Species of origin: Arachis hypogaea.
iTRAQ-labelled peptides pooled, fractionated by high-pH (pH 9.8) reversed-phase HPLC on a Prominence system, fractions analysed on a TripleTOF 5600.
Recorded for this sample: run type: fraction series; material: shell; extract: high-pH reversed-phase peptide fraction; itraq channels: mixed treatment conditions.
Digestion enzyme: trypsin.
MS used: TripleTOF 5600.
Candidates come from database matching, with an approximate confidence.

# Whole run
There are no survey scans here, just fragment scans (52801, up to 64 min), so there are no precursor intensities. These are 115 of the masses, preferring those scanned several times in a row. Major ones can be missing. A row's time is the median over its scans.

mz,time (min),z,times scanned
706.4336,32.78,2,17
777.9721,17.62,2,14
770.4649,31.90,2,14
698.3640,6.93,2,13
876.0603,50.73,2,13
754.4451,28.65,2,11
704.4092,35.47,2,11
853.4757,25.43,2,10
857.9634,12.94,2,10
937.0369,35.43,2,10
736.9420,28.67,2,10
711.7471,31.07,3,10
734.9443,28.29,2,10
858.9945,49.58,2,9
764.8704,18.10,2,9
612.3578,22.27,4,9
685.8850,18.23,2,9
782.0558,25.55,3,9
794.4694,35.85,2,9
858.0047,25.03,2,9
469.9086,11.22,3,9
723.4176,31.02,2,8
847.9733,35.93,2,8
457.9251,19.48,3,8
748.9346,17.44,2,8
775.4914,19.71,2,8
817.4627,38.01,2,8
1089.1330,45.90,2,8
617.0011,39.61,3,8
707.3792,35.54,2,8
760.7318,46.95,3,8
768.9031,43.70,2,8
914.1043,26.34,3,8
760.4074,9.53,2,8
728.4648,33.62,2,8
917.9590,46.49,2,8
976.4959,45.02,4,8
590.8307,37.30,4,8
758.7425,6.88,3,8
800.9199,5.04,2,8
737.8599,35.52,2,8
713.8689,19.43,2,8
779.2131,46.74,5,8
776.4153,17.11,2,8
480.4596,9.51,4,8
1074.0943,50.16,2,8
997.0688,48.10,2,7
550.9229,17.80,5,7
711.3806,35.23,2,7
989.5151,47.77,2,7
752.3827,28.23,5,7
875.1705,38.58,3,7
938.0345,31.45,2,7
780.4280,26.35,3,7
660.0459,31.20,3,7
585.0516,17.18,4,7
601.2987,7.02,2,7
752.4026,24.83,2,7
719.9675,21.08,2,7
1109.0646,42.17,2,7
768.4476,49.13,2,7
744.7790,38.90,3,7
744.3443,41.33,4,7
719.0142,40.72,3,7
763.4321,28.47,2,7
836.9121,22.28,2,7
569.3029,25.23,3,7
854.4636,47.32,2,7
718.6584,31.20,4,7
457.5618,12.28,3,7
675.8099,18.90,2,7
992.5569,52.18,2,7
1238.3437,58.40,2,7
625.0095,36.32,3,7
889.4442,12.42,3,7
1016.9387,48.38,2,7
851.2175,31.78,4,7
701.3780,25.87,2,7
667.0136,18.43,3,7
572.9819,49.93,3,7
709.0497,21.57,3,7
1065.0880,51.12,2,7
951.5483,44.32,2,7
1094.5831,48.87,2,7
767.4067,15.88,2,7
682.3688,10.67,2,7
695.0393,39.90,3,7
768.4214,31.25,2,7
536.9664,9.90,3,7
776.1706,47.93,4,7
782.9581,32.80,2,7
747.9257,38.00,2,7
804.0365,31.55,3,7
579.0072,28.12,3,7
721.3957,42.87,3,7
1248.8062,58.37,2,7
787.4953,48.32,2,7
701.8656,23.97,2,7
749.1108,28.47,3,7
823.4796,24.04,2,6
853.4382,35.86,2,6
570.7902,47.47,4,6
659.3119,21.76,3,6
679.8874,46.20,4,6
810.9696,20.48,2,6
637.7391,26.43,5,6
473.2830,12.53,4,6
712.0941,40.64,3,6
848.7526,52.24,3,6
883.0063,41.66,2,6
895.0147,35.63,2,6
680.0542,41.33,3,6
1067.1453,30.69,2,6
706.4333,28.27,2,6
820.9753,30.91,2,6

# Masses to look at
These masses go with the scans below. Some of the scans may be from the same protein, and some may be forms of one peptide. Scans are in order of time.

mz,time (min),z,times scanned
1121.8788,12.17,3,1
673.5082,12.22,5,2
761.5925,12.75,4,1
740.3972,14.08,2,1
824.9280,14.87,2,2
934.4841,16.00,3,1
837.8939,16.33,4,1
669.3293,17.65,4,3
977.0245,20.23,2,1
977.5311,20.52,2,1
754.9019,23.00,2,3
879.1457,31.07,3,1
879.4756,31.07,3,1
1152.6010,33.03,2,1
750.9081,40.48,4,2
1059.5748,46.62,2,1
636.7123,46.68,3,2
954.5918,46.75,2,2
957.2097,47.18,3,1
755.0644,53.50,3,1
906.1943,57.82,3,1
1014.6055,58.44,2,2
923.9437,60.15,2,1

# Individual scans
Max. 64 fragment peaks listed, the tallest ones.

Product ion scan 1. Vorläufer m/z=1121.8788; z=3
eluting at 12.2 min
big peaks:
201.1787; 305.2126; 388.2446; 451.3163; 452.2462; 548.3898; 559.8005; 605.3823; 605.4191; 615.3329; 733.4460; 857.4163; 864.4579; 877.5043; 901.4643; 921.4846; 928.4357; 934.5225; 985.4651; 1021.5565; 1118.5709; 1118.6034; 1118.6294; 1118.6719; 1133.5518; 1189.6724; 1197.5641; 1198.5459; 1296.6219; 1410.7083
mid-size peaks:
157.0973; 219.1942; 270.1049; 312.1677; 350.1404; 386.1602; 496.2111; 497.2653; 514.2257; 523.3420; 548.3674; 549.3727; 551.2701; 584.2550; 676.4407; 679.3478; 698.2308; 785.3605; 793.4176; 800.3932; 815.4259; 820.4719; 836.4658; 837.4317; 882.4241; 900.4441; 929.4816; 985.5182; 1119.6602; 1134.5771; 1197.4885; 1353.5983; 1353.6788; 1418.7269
Call: [iTRAQ8plex]-M[Oxidation]YQGGAGPDVGGAGAGDDDYAPSGGSGAGPK[iTRAQ8plex] (prob. 99%)
Protein: Heat shock cognate 70 kDa protein (Ahy_A06g027863, A0A445CQ19)
Fragment ions:
270.1049 → int(GPD)
305.2126 → intact tag
451.3163 → y1+
452.2462 → b1+
548.3674 → y2+
559.8005 → y10++
605.3823 → y3+
676.4407 → y4+
733.4460 → y5+
800.3932 → b4+
820.4719 → y6+
857.4163 → b5+
877.5043 → y7+
928.4357 → b6+
934.5225 → y8+
985.4651 → b7+
1021.5565 → y9+
1118.6034 → y10+
1133.5518 → b9-CH4SO+
1197.5641 → b9+
1296.6219 → b10+

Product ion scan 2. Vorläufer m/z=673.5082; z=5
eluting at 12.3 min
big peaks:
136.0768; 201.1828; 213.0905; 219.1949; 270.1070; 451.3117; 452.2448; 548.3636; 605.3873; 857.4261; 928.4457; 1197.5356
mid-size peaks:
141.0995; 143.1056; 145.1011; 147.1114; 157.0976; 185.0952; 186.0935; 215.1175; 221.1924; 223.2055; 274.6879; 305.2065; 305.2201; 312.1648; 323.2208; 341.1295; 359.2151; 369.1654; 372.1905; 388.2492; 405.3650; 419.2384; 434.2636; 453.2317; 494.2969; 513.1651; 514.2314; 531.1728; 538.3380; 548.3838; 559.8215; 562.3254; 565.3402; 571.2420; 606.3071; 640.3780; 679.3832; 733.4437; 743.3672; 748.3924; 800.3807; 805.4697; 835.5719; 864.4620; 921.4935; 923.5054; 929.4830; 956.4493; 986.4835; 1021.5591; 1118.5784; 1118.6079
Same neutral mass as scan 1, at another charge and at about the same time. Recurring here: that scan's b5+, b6+, y1+, y2+, y3+, y5+, y9+ and y10+.
Call: [iTRAQ8plex]-M[Oxidation]YQGGAGPDVGGAGAGDDDYAPSGGSGAGPK[iTRAQ8plex] (prob. 90%)
Protein: Heat shock cognate 70 kDa protein (Ahy_A06g027863, A0A445CQ19)
Fragment ions:
136.0768 → imm Y
270.1070 → int(GPD)
274.6879 → y2++
451.3117 → y1+
452.2448 → b1+
548.3636 → y2+
605.3873 → y3+
733.4437 → y5+
743.3672 → b3+
800.3807 → b4+
857.4261 → b5+
928.4457 → b6+
1021.5591 → y9+
1118.6079 → y10+
1197.5356 → b9+

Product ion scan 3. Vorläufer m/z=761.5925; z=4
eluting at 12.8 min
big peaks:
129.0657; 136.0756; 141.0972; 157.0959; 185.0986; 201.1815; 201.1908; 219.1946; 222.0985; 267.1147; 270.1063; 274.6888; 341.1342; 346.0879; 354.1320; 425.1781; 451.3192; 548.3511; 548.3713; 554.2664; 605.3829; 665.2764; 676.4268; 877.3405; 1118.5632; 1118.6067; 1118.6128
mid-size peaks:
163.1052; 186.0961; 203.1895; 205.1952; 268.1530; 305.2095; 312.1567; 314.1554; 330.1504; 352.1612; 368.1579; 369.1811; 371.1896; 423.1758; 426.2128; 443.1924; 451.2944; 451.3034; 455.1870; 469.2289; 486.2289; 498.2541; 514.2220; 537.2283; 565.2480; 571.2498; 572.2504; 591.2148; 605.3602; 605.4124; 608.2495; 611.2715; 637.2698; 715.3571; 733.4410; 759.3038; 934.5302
Compared with scan 2, this peptide measures about 320.16 Da lighter. Shared peaks include that scan's y1+, y2+, y2++, y3+, y5+ and y10+.
Call: MYQGGAGPDVGGAGAGDDDYAPSGGSGAGPK[iTRAQ8plex] (prob. 90%)
Protein: Heat shock cognate 70 kDa protein (Ahy_A06g027863, A0A445CQ19)
Fragment ions:
136.0756 → imm Y
267.1147 → a2+
270.1063 → int(GPD)
274.6888 → y2++
312.1567 → int(PDV)
346.0879 → int(DDD)
423.1758 → b3+
451.3192 → y1+
548.3713 → y2+
591.2148 → b6-NH3+
605.3829 → y3+
608.2495 → b6+
665.2764 → b7+
676.4268 → y4+
733.4410 → y5+
877.3405 → b9+
934.5302 → y8+
1118.6128 → y10+

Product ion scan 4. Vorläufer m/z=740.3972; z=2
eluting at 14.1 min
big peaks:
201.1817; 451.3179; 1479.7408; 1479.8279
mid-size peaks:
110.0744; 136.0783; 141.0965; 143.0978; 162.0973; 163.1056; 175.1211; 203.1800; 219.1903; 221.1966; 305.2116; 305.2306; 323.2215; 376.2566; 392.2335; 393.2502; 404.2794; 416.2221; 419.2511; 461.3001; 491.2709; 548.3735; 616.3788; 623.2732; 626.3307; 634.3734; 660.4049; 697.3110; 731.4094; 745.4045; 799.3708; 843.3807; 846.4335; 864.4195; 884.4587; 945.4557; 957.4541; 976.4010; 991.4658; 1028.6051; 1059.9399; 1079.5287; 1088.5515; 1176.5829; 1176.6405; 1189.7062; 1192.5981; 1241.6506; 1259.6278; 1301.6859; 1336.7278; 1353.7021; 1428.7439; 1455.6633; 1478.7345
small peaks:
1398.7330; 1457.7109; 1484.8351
Call: [iTRAQ8plex]-SLEN[Deamidated]DASVALR (prob. 85%)
Protein: CP-type G domain-containing protein (Ahy_B09g099618, A0A444XU96)
Fragment ions:
175.1211 → y1+
305.2116 → intact tag
616.3788 → y6+
634.3734 → b3+
731.4094 → y7+
846.4335 → y8+
864.4195 → b5+
957.4541 → y9-H2O+
1088.5515 → y10+
1192.5981 → b9+

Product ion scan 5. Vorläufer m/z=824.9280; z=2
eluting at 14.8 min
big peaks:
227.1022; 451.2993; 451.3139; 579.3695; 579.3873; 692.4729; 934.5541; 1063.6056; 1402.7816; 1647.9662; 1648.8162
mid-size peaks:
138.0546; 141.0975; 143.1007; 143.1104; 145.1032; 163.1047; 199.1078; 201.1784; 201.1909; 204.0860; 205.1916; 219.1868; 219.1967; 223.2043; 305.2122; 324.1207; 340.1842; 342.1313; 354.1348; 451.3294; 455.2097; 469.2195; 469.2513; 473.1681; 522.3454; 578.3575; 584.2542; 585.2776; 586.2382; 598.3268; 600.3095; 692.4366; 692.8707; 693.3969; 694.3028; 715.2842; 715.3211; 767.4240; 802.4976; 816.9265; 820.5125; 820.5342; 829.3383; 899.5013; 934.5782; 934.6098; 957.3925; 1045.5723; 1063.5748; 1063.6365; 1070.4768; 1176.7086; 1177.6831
Call: MDPELENQIGAK[iTRAQ8plex] (prob. 99%)
Protein: Formate dehydrogenase, mitochondrial (Ahy_A05g022553, A0A444Z225)
Fragment ions:
305.2122 → intact tag
340.1842 → int(PEL)
451.3139 → y1+
455.2097 → int(DPEL)
473.1681 → b4+
522.3454 → y2+
579.3695 → y3+
692.4729 → y4+
715.2842 → b6+
820.5125 → y5+
829.3383 → b7+
934.5541 → y6+
957.3925 → b8+
1045.5723 → y7-H2O+
1063.6056 → y7+
1070.4768 → b9+
1176.7086 → y8+
1402.7816 → y10+

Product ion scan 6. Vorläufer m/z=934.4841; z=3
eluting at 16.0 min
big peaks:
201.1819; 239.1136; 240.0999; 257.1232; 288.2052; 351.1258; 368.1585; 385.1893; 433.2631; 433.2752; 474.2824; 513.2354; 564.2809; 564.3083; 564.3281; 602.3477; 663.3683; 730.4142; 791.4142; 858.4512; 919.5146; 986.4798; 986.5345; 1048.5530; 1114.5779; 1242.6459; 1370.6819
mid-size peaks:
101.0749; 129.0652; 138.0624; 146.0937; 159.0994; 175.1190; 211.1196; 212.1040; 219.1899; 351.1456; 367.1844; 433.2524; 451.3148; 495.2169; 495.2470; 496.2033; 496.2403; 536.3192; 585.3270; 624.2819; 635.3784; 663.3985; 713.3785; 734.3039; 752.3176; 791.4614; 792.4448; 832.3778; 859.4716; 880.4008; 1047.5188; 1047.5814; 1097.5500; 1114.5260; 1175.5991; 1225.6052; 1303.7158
Call: [iTRAQ8plex]-QMVQQQQQQQQQQQQQWLR (prob. 99%)
Protein: RNA helicase (Ahy_A08g037459, A0A445BQY8)
Fragment ions:
175.1190 → y1+
288.2052 → y2+
433.2752 → b1+
474.2824 → y3+
536.3192 → a2+
564.3083 → b2+
602.3477 → y4+
635.3784 → a3+
663.3683 → b3+
713.3785 → y5-NH3+
858.4512 → y6+
919.5146 → b5+
986.5345 → y7+
1097.5500 → y8-NH3+
1114.5779 → y8+
1175.5991 → b7+
1225.6052 → y9-NH3+
1242.6459 → y9+
1370.6819 → y10+

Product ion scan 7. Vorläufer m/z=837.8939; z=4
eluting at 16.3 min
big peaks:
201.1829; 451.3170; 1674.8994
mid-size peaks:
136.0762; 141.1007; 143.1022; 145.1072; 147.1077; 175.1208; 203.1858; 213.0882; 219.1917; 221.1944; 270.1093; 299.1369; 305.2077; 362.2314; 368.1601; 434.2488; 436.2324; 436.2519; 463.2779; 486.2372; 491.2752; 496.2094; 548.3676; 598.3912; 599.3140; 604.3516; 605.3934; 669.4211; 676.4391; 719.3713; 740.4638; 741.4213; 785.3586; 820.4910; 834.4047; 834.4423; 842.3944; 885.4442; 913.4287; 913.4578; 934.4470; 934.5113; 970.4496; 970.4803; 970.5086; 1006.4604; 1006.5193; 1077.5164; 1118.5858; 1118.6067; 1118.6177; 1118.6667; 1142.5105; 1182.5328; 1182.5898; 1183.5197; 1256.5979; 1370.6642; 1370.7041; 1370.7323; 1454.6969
Against scan 3, the neutral mass is about 305.21 Da heavier. The peaks in common include that scan's y1+, y2+, y3+, y4+, y8+ and y10+. Moved by the same mass: that scan's b9+ to 1182.5328.
Call: [iTRAQ8plex]-MYQ[Deamidated]GGAGPDVGGAGAGDDDYAPSGGSGAGPK[iTRAQ8plex] (prob. 85%)
Protein: Heat shock cognate 70 kDa protein (Ahy_A06g027863, A0A445CQ19)
Fragment ions:
136.0762 → imm Y
270.1093 → int(GPD)
436.2519 → b1+
451.3170 → y1+
548.3676 → y2+
599.3140 → b2+
605.3934 → y3+
676.4391 → y4+
820.4910 → y6+
842.3944 → b5+
885.4442 → a6+
913.4287 → b6+
934.5113 → y8+
970.4496 → b7+
1118.6067 → y10+
1182.5328 → b9+

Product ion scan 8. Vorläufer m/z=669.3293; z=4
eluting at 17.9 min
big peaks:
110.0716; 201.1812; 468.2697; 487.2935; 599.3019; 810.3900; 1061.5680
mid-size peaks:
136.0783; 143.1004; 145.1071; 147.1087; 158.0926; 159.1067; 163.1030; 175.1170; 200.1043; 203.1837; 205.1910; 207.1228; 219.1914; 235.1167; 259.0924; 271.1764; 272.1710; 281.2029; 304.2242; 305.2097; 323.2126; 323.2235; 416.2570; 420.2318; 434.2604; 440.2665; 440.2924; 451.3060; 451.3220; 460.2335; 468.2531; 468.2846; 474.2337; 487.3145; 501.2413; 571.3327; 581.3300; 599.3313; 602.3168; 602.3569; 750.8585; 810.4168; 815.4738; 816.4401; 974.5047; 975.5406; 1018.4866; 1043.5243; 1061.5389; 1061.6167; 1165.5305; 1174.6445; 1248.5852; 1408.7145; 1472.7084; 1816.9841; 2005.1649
Call: [iTRAQ8plex]-YMPNHAM[Oxidation]TPHISGTTIDAQLR (prob. 99%)
Protein: Formate dehydrogenase, mitochondrial (Ahy_A05g022553, A0A444Z225)
Fragment ions:
110.0716 → imm H
158.0926 → y1-NH3+
175.1170 → y1+
207.1228 → int(PH-CO)
235.1167 → int(PH)
271.1764 → y2-NH3+
305.2097 → intact tag
416.2570 → y3+
468.2697 → b1+
474.2337 → b5++
487.2935 → y4+
501.2413 → b6-NH3++
599.3019 → b2+
602.3168 → y5+
750.8585 → b10++
816.4401 → y7+
974.5047 → y9+
1018.4866 → b6+
1043.5243 → y10-H2O+
1061.5389 → y10+
1165.5305 → b7+
1174.6445 → y11+
1248.5852 → b8-H2O+

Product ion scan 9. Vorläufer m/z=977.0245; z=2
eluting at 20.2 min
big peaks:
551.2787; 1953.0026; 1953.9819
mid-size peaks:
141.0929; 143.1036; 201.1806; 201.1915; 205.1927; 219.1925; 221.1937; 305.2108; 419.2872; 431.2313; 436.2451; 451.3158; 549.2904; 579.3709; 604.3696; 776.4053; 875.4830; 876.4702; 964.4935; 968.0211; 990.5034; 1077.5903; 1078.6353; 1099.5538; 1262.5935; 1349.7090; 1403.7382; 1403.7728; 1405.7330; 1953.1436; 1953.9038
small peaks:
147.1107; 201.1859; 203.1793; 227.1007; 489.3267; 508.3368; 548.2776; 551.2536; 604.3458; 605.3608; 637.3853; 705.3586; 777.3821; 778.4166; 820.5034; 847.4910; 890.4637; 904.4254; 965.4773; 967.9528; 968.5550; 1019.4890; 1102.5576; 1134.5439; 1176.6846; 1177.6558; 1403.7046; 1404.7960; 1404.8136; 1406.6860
Relative to scan 5, this peptide measures about 304.19 Da heavier. Recurring here: that scan's y1+, y3+, y5+ and y8+. Shifted by that mass: scan 5's b6+ to 1019.4890.
Call: [iTRAQ8plex]-MDPELENQIGAK[iTRAQ8plex] (prob. 98%)
Protein: Formate dehydrogenase, mitochondrial (Ahy_A05g022553, A0A444Z225)
Fragment ions:
305.2108 → intact tag
436.2451 → b1+
451.3158 → y1+
551.2787 → b2+
579.3709 → y3+
777.3821 → b4+
820.5034 → y5+
890.4637 → b5+
968.0211 → precursor-H2O++
1019.4890 → b6+
1176.6846 → y8+

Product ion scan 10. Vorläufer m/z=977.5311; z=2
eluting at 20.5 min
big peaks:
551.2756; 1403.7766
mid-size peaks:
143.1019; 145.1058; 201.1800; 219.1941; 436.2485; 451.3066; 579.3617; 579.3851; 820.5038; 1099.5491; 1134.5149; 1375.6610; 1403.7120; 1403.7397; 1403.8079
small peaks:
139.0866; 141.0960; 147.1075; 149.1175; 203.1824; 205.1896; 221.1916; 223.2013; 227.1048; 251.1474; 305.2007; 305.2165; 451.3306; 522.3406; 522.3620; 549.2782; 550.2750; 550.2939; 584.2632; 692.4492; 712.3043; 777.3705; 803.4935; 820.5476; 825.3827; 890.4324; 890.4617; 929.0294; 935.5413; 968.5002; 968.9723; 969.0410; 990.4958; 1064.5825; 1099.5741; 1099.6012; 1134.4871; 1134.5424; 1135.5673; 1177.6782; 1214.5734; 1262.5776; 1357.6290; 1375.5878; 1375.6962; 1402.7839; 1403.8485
Compared with scan 9, the neutral mass is about 1.01 Da heavier. The peaks in common include scan 9's b1+, b2+, b4+, b5+, y1+, y3+ and y5+. Moved by the same mass: that scan's y8+ to 1177.6782.
Call: [iTRAQ8plex]-MDPELEN[Deamidated]QIGAK[iTRAQ8plex] (prob. 99%)
Protein: Formate dehydrogenase, mitochondrial (Ahy_A05g022553, A0A444Z225)
Fragment ions:
436.2485 → b1+
451.3066 → y1+
522.3620 → y2+
551.2756 → b2+
579.3851 → y3+
692.4492 → y4+
777.3705 → b4+
803.4935 → y5-NH3+
820.5038 → y5+
890.4617 → b5+
935.5413 → y6+
968.5002 → precursor-H2O++
1064.5825 → y7+
1134.5424 → b7+
1177.6782 → y8+
1262.5776 → b8+
1357.6290 → b9-H2O+
1375.6610 → b9+
1403.7766 → y10+

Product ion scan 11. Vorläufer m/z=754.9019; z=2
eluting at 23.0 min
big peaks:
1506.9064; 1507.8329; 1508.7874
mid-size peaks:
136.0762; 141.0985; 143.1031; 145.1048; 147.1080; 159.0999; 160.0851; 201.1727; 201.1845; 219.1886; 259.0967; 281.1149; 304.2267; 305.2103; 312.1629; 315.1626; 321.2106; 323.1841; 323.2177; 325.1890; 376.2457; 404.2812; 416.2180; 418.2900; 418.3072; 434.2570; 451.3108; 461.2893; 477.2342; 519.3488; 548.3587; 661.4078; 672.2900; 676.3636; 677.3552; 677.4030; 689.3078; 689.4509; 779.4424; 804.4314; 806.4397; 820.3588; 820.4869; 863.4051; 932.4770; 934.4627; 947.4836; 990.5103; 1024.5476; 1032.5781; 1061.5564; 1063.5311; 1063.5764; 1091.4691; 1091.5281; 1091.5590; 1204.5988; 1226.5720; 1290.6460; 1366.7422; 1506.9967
Call: [iTRAQ8plex]-LTGLMPDNTSR (prob. 90%)
Protein: a variant or close relative of Enoyl reductase (ER) domain-containing protein (Ahy_B03g067565, A0A445A786)
Fragment ions:
305.2103 → intact tag
418.2900 → b1+
477.2342 → y4+
519.3488 → b2+
672.2900 → y6-NH3+
689.3078 → y6+
689.4509 → b4+
820.3588 → y7+
820.4869 → b5+
1032.5781 → b7+
1091.5281 → y10+

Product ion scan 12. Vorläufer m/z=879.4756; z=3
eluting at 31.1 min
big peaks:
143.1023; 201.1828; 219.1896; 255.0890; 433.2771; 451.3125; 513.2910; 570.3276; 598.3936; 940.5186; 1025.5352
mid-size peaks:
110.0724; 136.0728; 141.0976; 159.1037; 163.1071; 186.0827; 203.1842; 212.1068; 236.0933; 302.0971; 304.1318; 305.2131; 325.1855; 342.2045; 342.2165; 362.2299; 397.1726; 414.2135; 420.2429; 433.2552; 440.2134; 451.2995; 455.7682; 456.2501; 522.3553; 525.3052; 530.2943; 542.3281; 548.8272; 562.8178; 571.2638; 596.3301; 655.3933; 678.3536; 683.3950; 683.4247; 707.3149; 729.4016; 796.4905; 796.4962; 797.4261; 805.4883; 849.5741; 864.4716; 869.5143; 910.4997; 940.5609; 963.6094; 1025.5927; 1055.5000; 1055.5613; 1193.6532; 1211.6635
Call: [iTRAQ8plex]-GAHLINDVSAGQLDPNMFK[iTRAQ8plex] at M+1 (prob. 95%)
Protein: Pterin-binding domain-containing protein (Ahy_A07g037254, A0A445CI71)
Fragment ions:
110.0724 → imm H
305.2131 → intact tag
342.2165 → b4++
362.2299 → b1+
433.2771 → b2+
440.2134 → int(LDPN)
451.3125 → y1+
455.7682 → b6++
513.2910 → b7++
542.3281 → a3+
562.8178 → b8++
570.3276 → b3+
598.3936 → y2+
683.4247 → b4+
796.4962 → b5+
797.4261 → y12-NH3++
940.5186 → y5+
1055.5613 → y6+
1193.6532 → b9-H2O+
1211.6635 → b9+

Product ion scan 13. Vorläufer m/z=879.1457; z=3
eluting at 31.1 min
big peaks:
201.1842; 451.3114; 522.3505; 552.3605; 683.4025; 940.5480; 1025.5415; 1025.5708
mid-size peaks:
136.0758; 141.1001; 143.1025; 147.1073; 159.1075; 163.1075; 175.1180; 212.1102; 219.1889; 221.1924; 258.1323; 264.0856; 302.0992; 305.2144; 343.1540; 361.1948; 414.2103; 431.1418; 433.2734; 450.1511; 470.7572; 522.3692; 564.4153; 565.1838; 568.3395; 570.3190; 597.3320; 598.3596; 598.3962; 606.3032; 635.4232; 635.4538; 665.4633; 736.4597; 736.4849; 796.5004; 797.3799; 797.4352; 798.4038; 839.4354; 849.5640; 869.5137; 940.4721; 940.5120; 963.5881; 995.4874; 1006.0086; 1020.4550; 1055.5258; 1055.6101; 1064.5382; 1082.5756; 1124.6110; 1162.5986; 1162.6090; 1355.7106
Call: [iTRAQ8plex]-GAHLINDVSAGQLDPNMFK[iTRAQ8plex] (prob. 90%)
Protein: Pterin-binding domain-containing protein (Ahy_A07g037254, A0A445CI71)
Fragment ions:
433.2734 → b2+
451.3114 → y1+
470.7572 → y5++
570.3190 → b3+
597.3320 → b9-H2O++
598.3962 → y2+
683.4025 → b4+
796.5004 → b5+
839.4354 → b14-H2O++
940.5120 → y5+
1025.5708 → b7+
1055.5258 → y6+
1124.6110 → b8+

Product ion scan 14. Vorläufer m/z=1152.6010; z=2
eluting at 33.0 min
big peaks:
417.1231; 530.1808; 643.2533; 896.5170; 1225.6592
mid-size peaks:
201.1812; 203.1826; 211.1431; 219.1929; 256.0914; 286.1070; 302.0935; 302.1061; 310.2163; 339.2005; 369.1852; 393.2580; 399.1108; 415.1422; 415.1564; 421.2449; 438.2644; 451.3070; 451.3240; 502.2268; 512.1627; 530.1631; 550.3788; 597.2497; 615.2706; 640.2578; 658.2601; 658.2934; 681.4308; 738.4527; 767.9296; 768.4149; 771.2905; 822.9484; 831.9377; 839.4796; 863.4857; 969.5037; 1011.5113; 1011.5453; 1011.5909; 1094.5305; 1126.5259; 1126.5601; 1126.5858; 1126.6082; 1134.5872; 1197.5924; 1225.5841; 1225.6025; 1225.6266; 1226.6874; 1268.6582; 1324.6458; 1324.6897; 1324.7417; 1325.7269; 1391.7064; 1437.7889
Call: [Acetyl]-ADGEDIQPLVVDNGTGMVK[iTRAQ8plex] (prob. 95%)
Protein: a variant or close relative of Actin (Ahy_A10g048551, A0A445B5F8)
Fragment ions:
286.1070 → b3+
339.2005 → int(IQP)
415.1422 → b4+
417.1231 → int(DGED)
451.3240 → y1+
512.1627 → b5-H2O+
530.1808 → b5+
550.3788 → y2+
643.2533 → b6+
681.4308 → y3+
738.4527 → y4+
822.9484 → y13-NH3++
839.4796 → y5+
896.5170 → y6+

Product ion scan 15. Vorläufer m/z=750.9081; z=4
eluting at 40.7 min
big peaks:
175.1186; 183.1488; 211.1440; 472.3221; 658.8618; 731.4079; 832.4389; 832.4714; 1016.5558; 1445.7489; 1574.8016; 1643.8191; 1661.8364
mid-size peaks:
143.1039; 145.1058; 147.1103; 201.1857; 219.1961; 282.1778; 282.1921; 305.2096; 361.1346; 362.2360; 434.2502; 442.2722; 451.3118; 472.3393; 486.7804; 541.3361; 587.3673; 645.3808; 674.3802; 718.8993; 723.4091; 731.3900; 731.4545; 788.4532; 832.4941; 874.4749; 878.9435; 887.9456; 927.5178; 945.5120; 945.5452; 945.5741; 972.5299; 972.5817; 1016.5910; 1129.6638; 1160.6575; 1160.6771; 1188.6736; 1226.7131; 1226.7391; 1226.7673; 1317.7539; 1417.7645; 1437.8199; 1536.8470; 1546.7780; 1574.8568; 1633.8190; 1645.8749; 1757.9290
Call: [iTRAQ8plex]-GFERPSPIQEESIPIALTGSDILAR (prob. 99%)
Protein: RNA helicase (Ahy_A08g037459, A0A445BQY8)
Fragment ions:
175.1186 → y1+
183.1488 → int(PI-CO)
211.1440 → int(PI)
305.2096 → intact tag
361.1346 → int(TGSD)
362.2360 → b1+
472.3221 → y4+
658.8618 → b9++
674.3802 → y6+
731.4079 → y7+
832.4389 → y8+
874.4749 → b5-NH3+
927.5178 → y9-H2O+
945.5452 → y9+
1016.5910 → y10+
1129.6638 → y11+
1160.6771 → a8+
1188.6736 → b8+
1226.7131 → y12+
1417.7645 → a10+
1445.7489 → b10+
1574.8016 → b11+
1643.8191 → b12-H2O+
1661.8364 → b12+
1757.9290 → b13-NH3+

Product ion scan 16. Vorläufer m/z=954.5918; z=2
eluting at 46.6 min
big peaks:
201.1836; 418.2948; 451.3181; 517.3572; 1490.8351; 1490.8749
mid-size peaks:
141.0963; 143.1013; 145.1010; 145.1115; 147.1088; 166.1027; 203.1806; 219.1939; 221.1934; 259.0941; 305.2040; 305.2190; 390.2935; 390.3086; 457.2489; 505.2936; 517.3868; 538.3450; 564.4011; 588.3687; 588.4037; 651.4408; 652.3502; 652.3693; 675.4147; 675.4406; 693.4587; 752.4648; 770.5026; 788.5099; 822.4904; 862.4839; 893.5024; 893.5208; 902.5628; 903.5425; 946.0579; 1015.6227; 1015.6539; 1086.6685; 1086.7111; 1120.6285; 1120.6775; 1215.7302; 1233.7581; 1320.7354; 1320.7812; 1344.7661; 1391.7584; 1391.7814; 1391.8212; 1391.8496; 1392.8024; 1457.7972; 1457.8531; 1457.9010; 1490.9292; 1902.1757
Call: [iTRAQ8plex]-IVASLNLAEELK[iTRAQ8plex] (prob. 99%)
Protein: Uncharacterized protein (Ahy_B06g086102, A0A444YWP8)
Fragment ions:
259.0941 → int(EE)
390.3086 → a1+
418.2948 → b1+
451.3181 → y1+
517.3572 → b2+
564.4011 → y2+
588.4037 → b3+
652.3693 → y9-NH3++
675.4406 → b4+
693.4587 → y3+
770.5026 → b5-H2O+
788.5099 → b5+
822.4904 → y4+
893.5208 → y5+
902.5628 → b6+
946.0579 → precursor-NH3++
1015.6539 → b7+
1086.6685 → b8+
1215.7302 → b9+
1233.7581 → y8+
1320.7812 → y9+
1344.7661 → b10+
1391.8212 → y10+
1457.8531 → b11+
1490.8749 → y11+

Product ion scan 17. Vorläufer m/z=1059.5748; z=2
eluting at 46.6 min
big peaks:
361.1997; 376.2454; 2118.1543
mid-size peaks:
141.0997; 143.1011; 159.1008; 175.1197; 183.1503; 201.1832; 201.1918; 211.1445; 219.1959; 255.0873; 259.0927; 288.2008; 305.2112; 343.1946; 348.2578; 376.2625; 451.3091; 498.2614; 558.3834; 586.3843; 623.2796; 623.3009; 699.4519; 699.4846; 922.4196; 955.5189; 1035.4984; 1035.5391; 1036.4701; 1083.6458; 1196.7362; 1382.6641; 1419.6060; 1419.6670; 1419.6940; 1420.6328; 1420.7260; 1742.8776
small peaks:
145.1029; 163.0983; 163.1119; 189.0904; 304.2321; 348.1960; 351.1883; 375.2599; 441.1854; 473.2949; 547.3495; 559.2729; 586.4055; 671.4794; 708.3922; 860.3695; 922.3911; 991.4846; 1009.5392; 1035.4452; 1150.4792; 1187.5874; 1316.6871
Call: [iTRAQ8plex]-APILPTADLPSDFDWR (prob. 99%)
Protein: Cysteine proteinase (Ahy_B03g068061, A0A445A8I2)
Fragment ions:
175.1197 → y1+
305.2112 → intact tag
348.2578 → a1+
361.1997 → y2+
376.2454 → b1+
473.2949 → b2+
498.2614 → int(PTADL)
558.3834 → a3+
586.3843 → b3+
623.3009 → y4+
671.4794 → a4+
699.4846 → b4+
922.3911 → y7+
1035.4984 → y8+
1083.6458 → b8+
1196.7362 → b9+
1419.6670 → y12+
1742.8776 → y15+

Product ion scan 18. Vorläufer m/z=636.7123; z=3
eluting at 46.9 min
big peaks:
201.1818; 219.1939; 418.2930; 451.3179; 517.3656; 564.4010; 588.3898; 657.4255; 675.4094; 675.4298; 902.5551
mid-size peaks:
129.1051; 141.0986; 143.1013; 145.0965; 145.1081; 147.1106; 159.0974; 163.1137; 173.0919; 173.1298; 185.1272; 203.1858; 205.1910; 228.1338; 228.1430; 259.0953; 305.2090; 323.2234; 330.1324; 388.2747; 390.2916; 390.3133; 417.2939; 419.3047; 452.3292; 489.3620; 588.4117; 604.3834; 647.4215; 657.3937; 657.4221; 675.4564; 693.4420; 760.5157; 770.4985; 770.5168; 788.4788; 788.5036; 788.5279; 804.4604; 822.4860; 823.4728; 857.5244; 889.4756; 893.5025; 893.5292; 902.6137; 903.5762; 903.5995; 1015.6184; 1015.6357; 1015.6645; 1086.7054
The same neutral mass as scan 16, in a different charge state and at about the same time. Recurring here: scan 16's b5+, b6+, b7+, y1+, y2+, y3+, y4+ and y5+.
Call: [iTRAQ8plex]-IVASLNLAEELK[iTRAQ8plex] (prob. 99%)
Protein: Uncharacterized protein (Ahy_B06g086102, A0A444YWP8)
Fragment ions:
185.1272 → int(LA)
228.1338 → int(LN)
418.2930 → b1+
451.3179 → y1+
489.3620 → a2+
517.3656 → b2+
564.4010 → y2+
588.4117 → b3+
657.4221 → b4-H2O+
675.4298 → b4+
693.4420 → y3+
770.5168 → b5-H2O+
788.5279 → b5+
822.4860 → y4+
893.5292 → y5+
902.5551 → b6+
1015.6357 → b7+

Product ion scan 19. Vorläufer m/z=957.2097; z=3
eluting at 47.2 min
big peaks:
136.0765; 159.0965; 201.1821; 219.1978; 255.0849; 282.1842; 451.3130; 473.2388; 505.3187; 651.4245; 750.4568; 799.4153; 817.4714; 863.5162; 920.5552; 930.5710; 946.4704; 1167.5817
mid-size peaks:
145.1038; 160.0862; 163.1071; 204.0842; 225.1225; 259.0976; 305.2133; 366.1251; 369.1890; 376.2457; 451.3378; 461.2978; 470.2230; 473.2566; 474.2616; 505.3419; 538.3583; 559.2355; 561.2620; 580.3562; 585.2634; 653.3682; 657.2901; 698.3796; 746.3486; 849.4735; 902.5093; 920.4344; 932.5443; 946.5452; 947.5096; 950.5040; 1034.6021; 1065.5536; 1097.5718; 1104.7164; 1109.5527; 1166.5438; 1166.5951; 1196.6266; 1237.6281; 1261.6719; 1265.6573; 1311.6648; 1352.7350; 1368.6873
Call: [iTRAQ8plex]-ASVTDATFVNGPSLTGLALAVEK[iTRAQ8plex] (prob. 75%)
Protein: Uncharacterized protein (Ahy_B06g086102, A0A444YWP8), if the peptide is right
Fragment ions:
376.2457 → b1+
451.3130 → y1+
580.3562 → y2+
750.4568 → y4+
950.5040 → b7+
1097.5718 → b8+
1196.6266 → b9+

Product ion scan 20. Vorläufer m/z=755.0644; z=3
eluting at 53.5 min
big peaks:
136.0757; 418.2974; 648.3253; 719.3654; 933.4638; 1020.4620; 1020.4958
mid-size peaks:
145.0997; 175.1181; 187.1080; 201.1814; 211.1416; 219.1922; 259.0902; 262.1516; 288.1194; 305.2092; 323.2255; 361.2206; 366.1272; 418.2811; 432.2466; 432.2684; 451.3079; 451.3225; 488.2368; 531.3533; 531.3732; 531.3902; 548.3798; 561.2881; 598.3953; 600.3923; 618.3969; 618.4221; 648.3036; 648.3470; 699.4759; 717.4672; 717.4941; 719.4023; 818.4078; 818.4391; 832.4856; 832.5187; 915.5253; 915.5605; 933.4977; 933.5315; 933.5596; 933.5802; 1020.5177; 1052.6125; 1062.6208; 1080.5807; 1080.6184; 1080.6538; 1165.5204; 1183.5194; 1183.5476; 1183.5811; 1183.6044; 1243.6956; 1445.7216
Call: [iTRAQ8plex]-LISVDTFYSDVASEAVSR (prob. 99%)
Protein: Pterin-binding domain-containing protein (Ahy_A07g037254, A0A445CI71)
Fragment ions:
136.0757 → imm Y
175.1181 → y1+
187.1080 → int(SV)
262.1516 → y2+
288.1194 → int(ASE)
361.2206 → y3+
366.1272 → int(YSD)
418.2974 → b1+
531.3732 → b2+
561.2881 → y5+
600.3923 → b3-H2O+
618.4221 → b3+
648.3253 → y6+
699.4759 → b4-H2O+
717.4941 → b4+
719.3654 → y7+
818.4391 → y8+
832.5187 → b5+
915.5605 → b6-H2O+
933.4638 → y9+
933.5596 → b6+
1020.4958 → y10+
1062.6208 → b7-H2O+
1080.6184 → b7+
1183.5476 → y11+
1243.6956 → b8+
1445.7216 → b10+

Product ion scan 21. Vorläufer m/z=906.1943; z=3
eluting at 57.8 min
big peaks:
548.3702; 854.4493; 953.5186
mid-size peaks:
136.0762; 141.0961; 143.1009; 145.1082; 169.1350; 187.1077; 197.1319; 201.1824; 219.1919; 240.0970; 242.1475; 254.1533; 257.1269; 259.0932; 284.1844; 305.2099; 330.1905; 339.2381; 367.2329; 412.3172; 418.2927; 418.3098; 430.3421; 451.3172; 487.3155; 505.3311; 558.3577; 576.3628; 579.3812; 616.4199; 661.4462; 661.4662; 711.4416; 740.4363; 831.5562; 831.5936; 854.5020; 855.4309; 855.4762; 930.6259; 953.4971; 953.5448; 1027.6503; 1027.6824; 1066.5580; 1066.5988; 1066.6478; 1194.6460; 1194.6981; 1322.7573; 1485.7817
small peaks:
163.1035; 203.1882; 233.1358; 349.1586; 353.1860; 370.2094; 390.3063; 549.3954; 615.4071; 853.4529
Call: [iTRAQ8plex]-LSAYDVLQQYGFPVGLLPK[iTRAQ8plex] (prob. 99%)
Protein: DUF538 family protein (Ahy_A02g005887, A0A445E869)
Fragment ions:
136.0762 → imm Y
242.1475 → int(LQ)
305.2099 → intact tag
367.2329 → int(PVGL)
370.2094 → int(LQQ)
390.3063 → a1+
418.2927 → b1+
451.3172 → y1+
487.3155 → b2-H2O+
505.3311 → b2+
548.3702 → y2+
558.3577 → b3-H2O+
576.3628 → b3+
661.4462 → y3+
831.5562 → y5+
854.4493 → b5+
930.6259 → y6+
953.5186 → b6+
1027.6824 → y7+
1066.5988 → b7+
1194.6460 → b8+
1485.7817 → b10+

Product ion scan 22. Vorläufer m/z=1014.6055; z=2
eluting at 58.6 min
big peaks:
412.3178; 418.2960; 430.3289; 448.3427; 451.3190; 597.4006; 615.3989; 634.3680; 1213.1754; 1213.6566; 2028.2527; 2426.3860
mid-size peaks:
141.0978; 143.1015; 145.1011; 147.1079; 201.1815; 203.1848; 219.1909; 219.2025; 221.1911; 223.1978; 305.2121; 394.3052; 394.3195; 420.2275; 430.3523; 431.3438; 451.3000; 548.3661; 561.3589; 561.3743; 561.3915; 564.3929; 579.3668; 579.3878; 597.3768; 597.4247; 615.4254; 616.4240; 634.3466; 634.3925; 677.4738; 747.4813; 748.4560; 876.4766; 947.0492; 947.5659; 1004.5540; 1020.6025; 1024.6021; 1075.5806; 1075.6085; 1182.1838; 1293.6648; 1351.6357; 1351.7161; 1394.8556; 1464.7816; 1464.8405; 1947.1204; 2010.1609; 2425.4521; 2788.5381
Call: [iTRAQ8plex]-LTDIEQAFELLK[iTRAQ8plex] (prob. 99%)
Protein: Enoyl reductase (ER) domain-containing protein (Ahy_B03g067565, A0A445A786)
Fragment ions:
305.2121 → intact tag
418.2960 → b1+
451.3190 → y1+
564.3929 → y2+
634.3680 → b3+
677.4738 → y3+
1004.5540 → b6+
1075.5806 → b7+
1351.7161 → b9+
1464.7816 → b10+

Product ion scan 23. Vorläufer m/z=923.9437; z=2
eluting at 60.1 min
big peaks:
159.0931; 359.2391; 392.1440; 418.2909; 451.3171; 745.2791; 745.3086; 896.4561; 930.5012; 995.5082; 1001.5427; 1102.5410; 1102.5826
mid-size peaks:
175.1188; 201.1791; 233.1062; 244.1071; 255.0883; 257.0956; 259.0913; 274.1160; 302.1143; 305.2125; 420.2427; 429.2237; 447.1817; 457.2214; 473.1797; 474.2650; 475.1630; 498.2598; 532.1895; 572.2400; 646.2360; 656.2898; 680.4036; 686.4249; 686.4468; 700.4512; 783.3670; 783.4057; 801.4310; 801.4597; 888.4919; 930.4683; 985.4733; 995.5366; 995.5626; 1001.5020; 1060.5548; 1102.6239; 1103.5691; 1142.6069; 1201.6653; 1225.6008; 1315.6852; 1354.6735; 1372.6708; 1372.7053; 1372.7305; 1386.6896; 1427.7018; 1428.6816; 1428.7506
Call: [Acetyl]-MDWGNVTAEDLVDALR (prob. 99%)
Protein: PRA1 family protein (Ahy_A04g019621, A0A445DGC9)
Fragment ions:
159.0931 → imm W
175.1188 → y1+
359.2391 → y3+
447.1817 → a3+
457.2214 → int(WGNV)
473.1797 → int(DWGN)
474.2650 → y4+
475.1630 → b3+
532.1895 → b4+
646.2360 → b5+
686.4249 → y6+
745.3086 → b6+
801.4597 → y7+
930.5012 → y8+
1001.5427 → y9+
1102.5826 → y10+
1201.6653 → y11+
1315.6852 → y12+
1354.6735 → y13-H2O+
1372.7053 → y13+

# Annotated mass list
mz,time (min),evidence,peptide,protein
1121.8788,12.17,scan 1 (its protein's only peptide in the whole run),[iTRAQ8plex]-M[Oxidation]YQGGAGPDVGGAGAGDDDYAPSGGSGAGPK[iTRAQ8plex],Heat shock cognate 70 kDa protein (A0A445CQ19) (rests on one peptide)
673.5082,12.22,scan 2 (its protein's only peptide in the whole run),[iTRAQ8plex]-M[Oxidation]YQGGAGPDVGGAGAGDDDYAPSGGSGAGPK[iTRAQ8plex],Heat shock cognate 70 kDa protein (A0A445CQ19) (rests on one peptide)
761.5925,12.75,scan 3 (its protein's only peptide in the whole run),MYQGGAGPDVGGAGAGDDDYAPSGGSGAGPK[iTRAQ8plex],Heat shock cognate 70 kDa protein (A0A445CQ19) (rests on one peptide)
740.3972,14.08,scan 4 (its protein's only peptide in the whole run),[iTRAQ8plex]-SLEN[Deamidated]DASVALR,CP-type G domain-containing protein (A0A444XU96) (rests on one peptide)
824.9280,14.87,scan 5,MDPELENQIGAK[iTRAQ8plex],"Formate dehydrogenase, mitochondrial (A0A444Z225)"
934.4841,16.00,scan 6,[iTRAQ8plex]-QMVQQQQQQQQQQQQQWLR,RNA helicase (A0A445BQY8)
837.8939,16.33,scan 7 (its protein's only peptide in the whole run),[iTRAQ8plex]-MYQ[Deamidated]GGAGPDVGGAGAGDDDYAPSGGSGAGPK[iTRAQ8plex],Heat shock cognate 70 kDa protein (A0A445CQ19) (rests on one peptide)
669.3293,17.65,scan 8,[iTRAQ8plex]-YMPNHAM[Oxidation]TPHISGTTIDAQLR,"Formate dehydrogenase, mitochondrial (A0A444Z225)"
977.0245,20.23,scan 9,[iTRAQ8plex]-MDPELENQIGAK[iTRAQ8plex],"Formate dehydrogenase, mitochondrial (A0A444Z225)"
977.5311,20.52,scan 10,[iTRAQ8plex]-MDPELEN[Deamidated]QIGAK[iTRAQ8plex],"Formate dehydrogenase, mitochondrial (A0A444Z225)"
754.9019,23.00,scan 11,[iTRAQ8plex]-LTGLMPDNTSR,a variant or close relative of Enoyl reductase (ER) domain-containing protein (A0A445A786)
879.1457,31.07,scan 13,[iTRAQ8plex]-GAHLINDVSAGQLDPNMFK[iTRAQ8plex],Pterin-binding domain-containing protein (A0A445CI71)
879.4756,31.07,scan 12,[iTRAQ8plex]-GAHLINDVSAGQLDPNMFK[iTRAQ8plex] at M+1,Pterin-binding domain-containing protein (A0A445CI71)
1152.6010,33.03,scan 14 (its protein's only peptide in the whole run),[Acetyl]-ADGEDIQPLVVDNGTGMVK[iTRAQ8plex],a variant or close relative of Actin (A0A445B5F8) (rests on one peptide)
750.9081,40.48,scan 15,[iTRAQ8plex]-GFERPSPIQEESIPIALTGSDILAR,RNA helicase (A0A445BQY8)
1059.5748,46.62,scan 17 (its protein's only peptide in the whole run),[iTRAQ8plex]-APILPTADLPSDFDWR,Cysteine proteinase (A0A445A8I2) (rests on one peptide)
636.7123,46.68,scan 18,[iTRAQ8plex]-IVASLNLAEELK[iTRAQ8plex],Uncharacterized protein (A0A444YWP8)
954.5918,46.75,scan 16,[iTRAQ8plex]-IVASLNLAEELK[iTRAQ8plex],Uncharacterized protein (A0A444YWP8)
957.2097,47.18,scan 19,[iTRAQ8plex]-ASVTDATFVNGPSLTGLALAVEK[iTRAQ8plex] (uncertain),"Uncharacterized protein (A0A444YWP8), if the peptide is right"
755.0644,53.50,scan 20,[iTRAQ8plex]-LISVDTFYSDVASEAVSR,Pterin-binding domain-containing protein (A0A445CI71)
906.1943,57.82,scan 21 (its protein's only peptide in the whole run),[iTRAQ8plex]-LSAYDVLQQYGFPVGLLPK[iTRAQ8plex],DUF538 family protein (A0A445E869) (rests on one peptide)
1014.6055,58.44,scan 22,[iTRAQ8plex]-LTDIEQAFELLK[iTRAQ8plex],Enoyl reductase (ER) domain-containing protein (A0A445A786)
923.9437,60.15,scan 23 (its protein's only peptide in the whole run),[Acetyl]-MDWGNVTAEDLVDALR,PRA1 family protein (A0A445DGC9) (rests on one peptide)

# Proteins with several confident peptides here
- Scans 5, 8, 9 and 10: 2 peptides of Formate dehydrogenase, mitochondrial (Ahy_A05g022553, A0A444Z225). These scans cover residues 230-241 and 328-348 of its 383 residues.
- Scans 6 and 15: 2 peptides of RNA helicase (Ahy_A08g037459, A0A445BQY8). These scans cover residues 67-85 and 159-183 of its 514 residues.
- Scans 11 and 22: 2 peptides of Enoyl reductase (ER) domain-containing protein (Ahy_B03g067565, A0A445A786) or of its close relatives.
- Scans 12, 13 and 20: 2 peptides of Pterin-binding domain-containing protein (Ahy_A07g037254, A0A445CI71). These scans cover residues 451-487 of its 656 residues.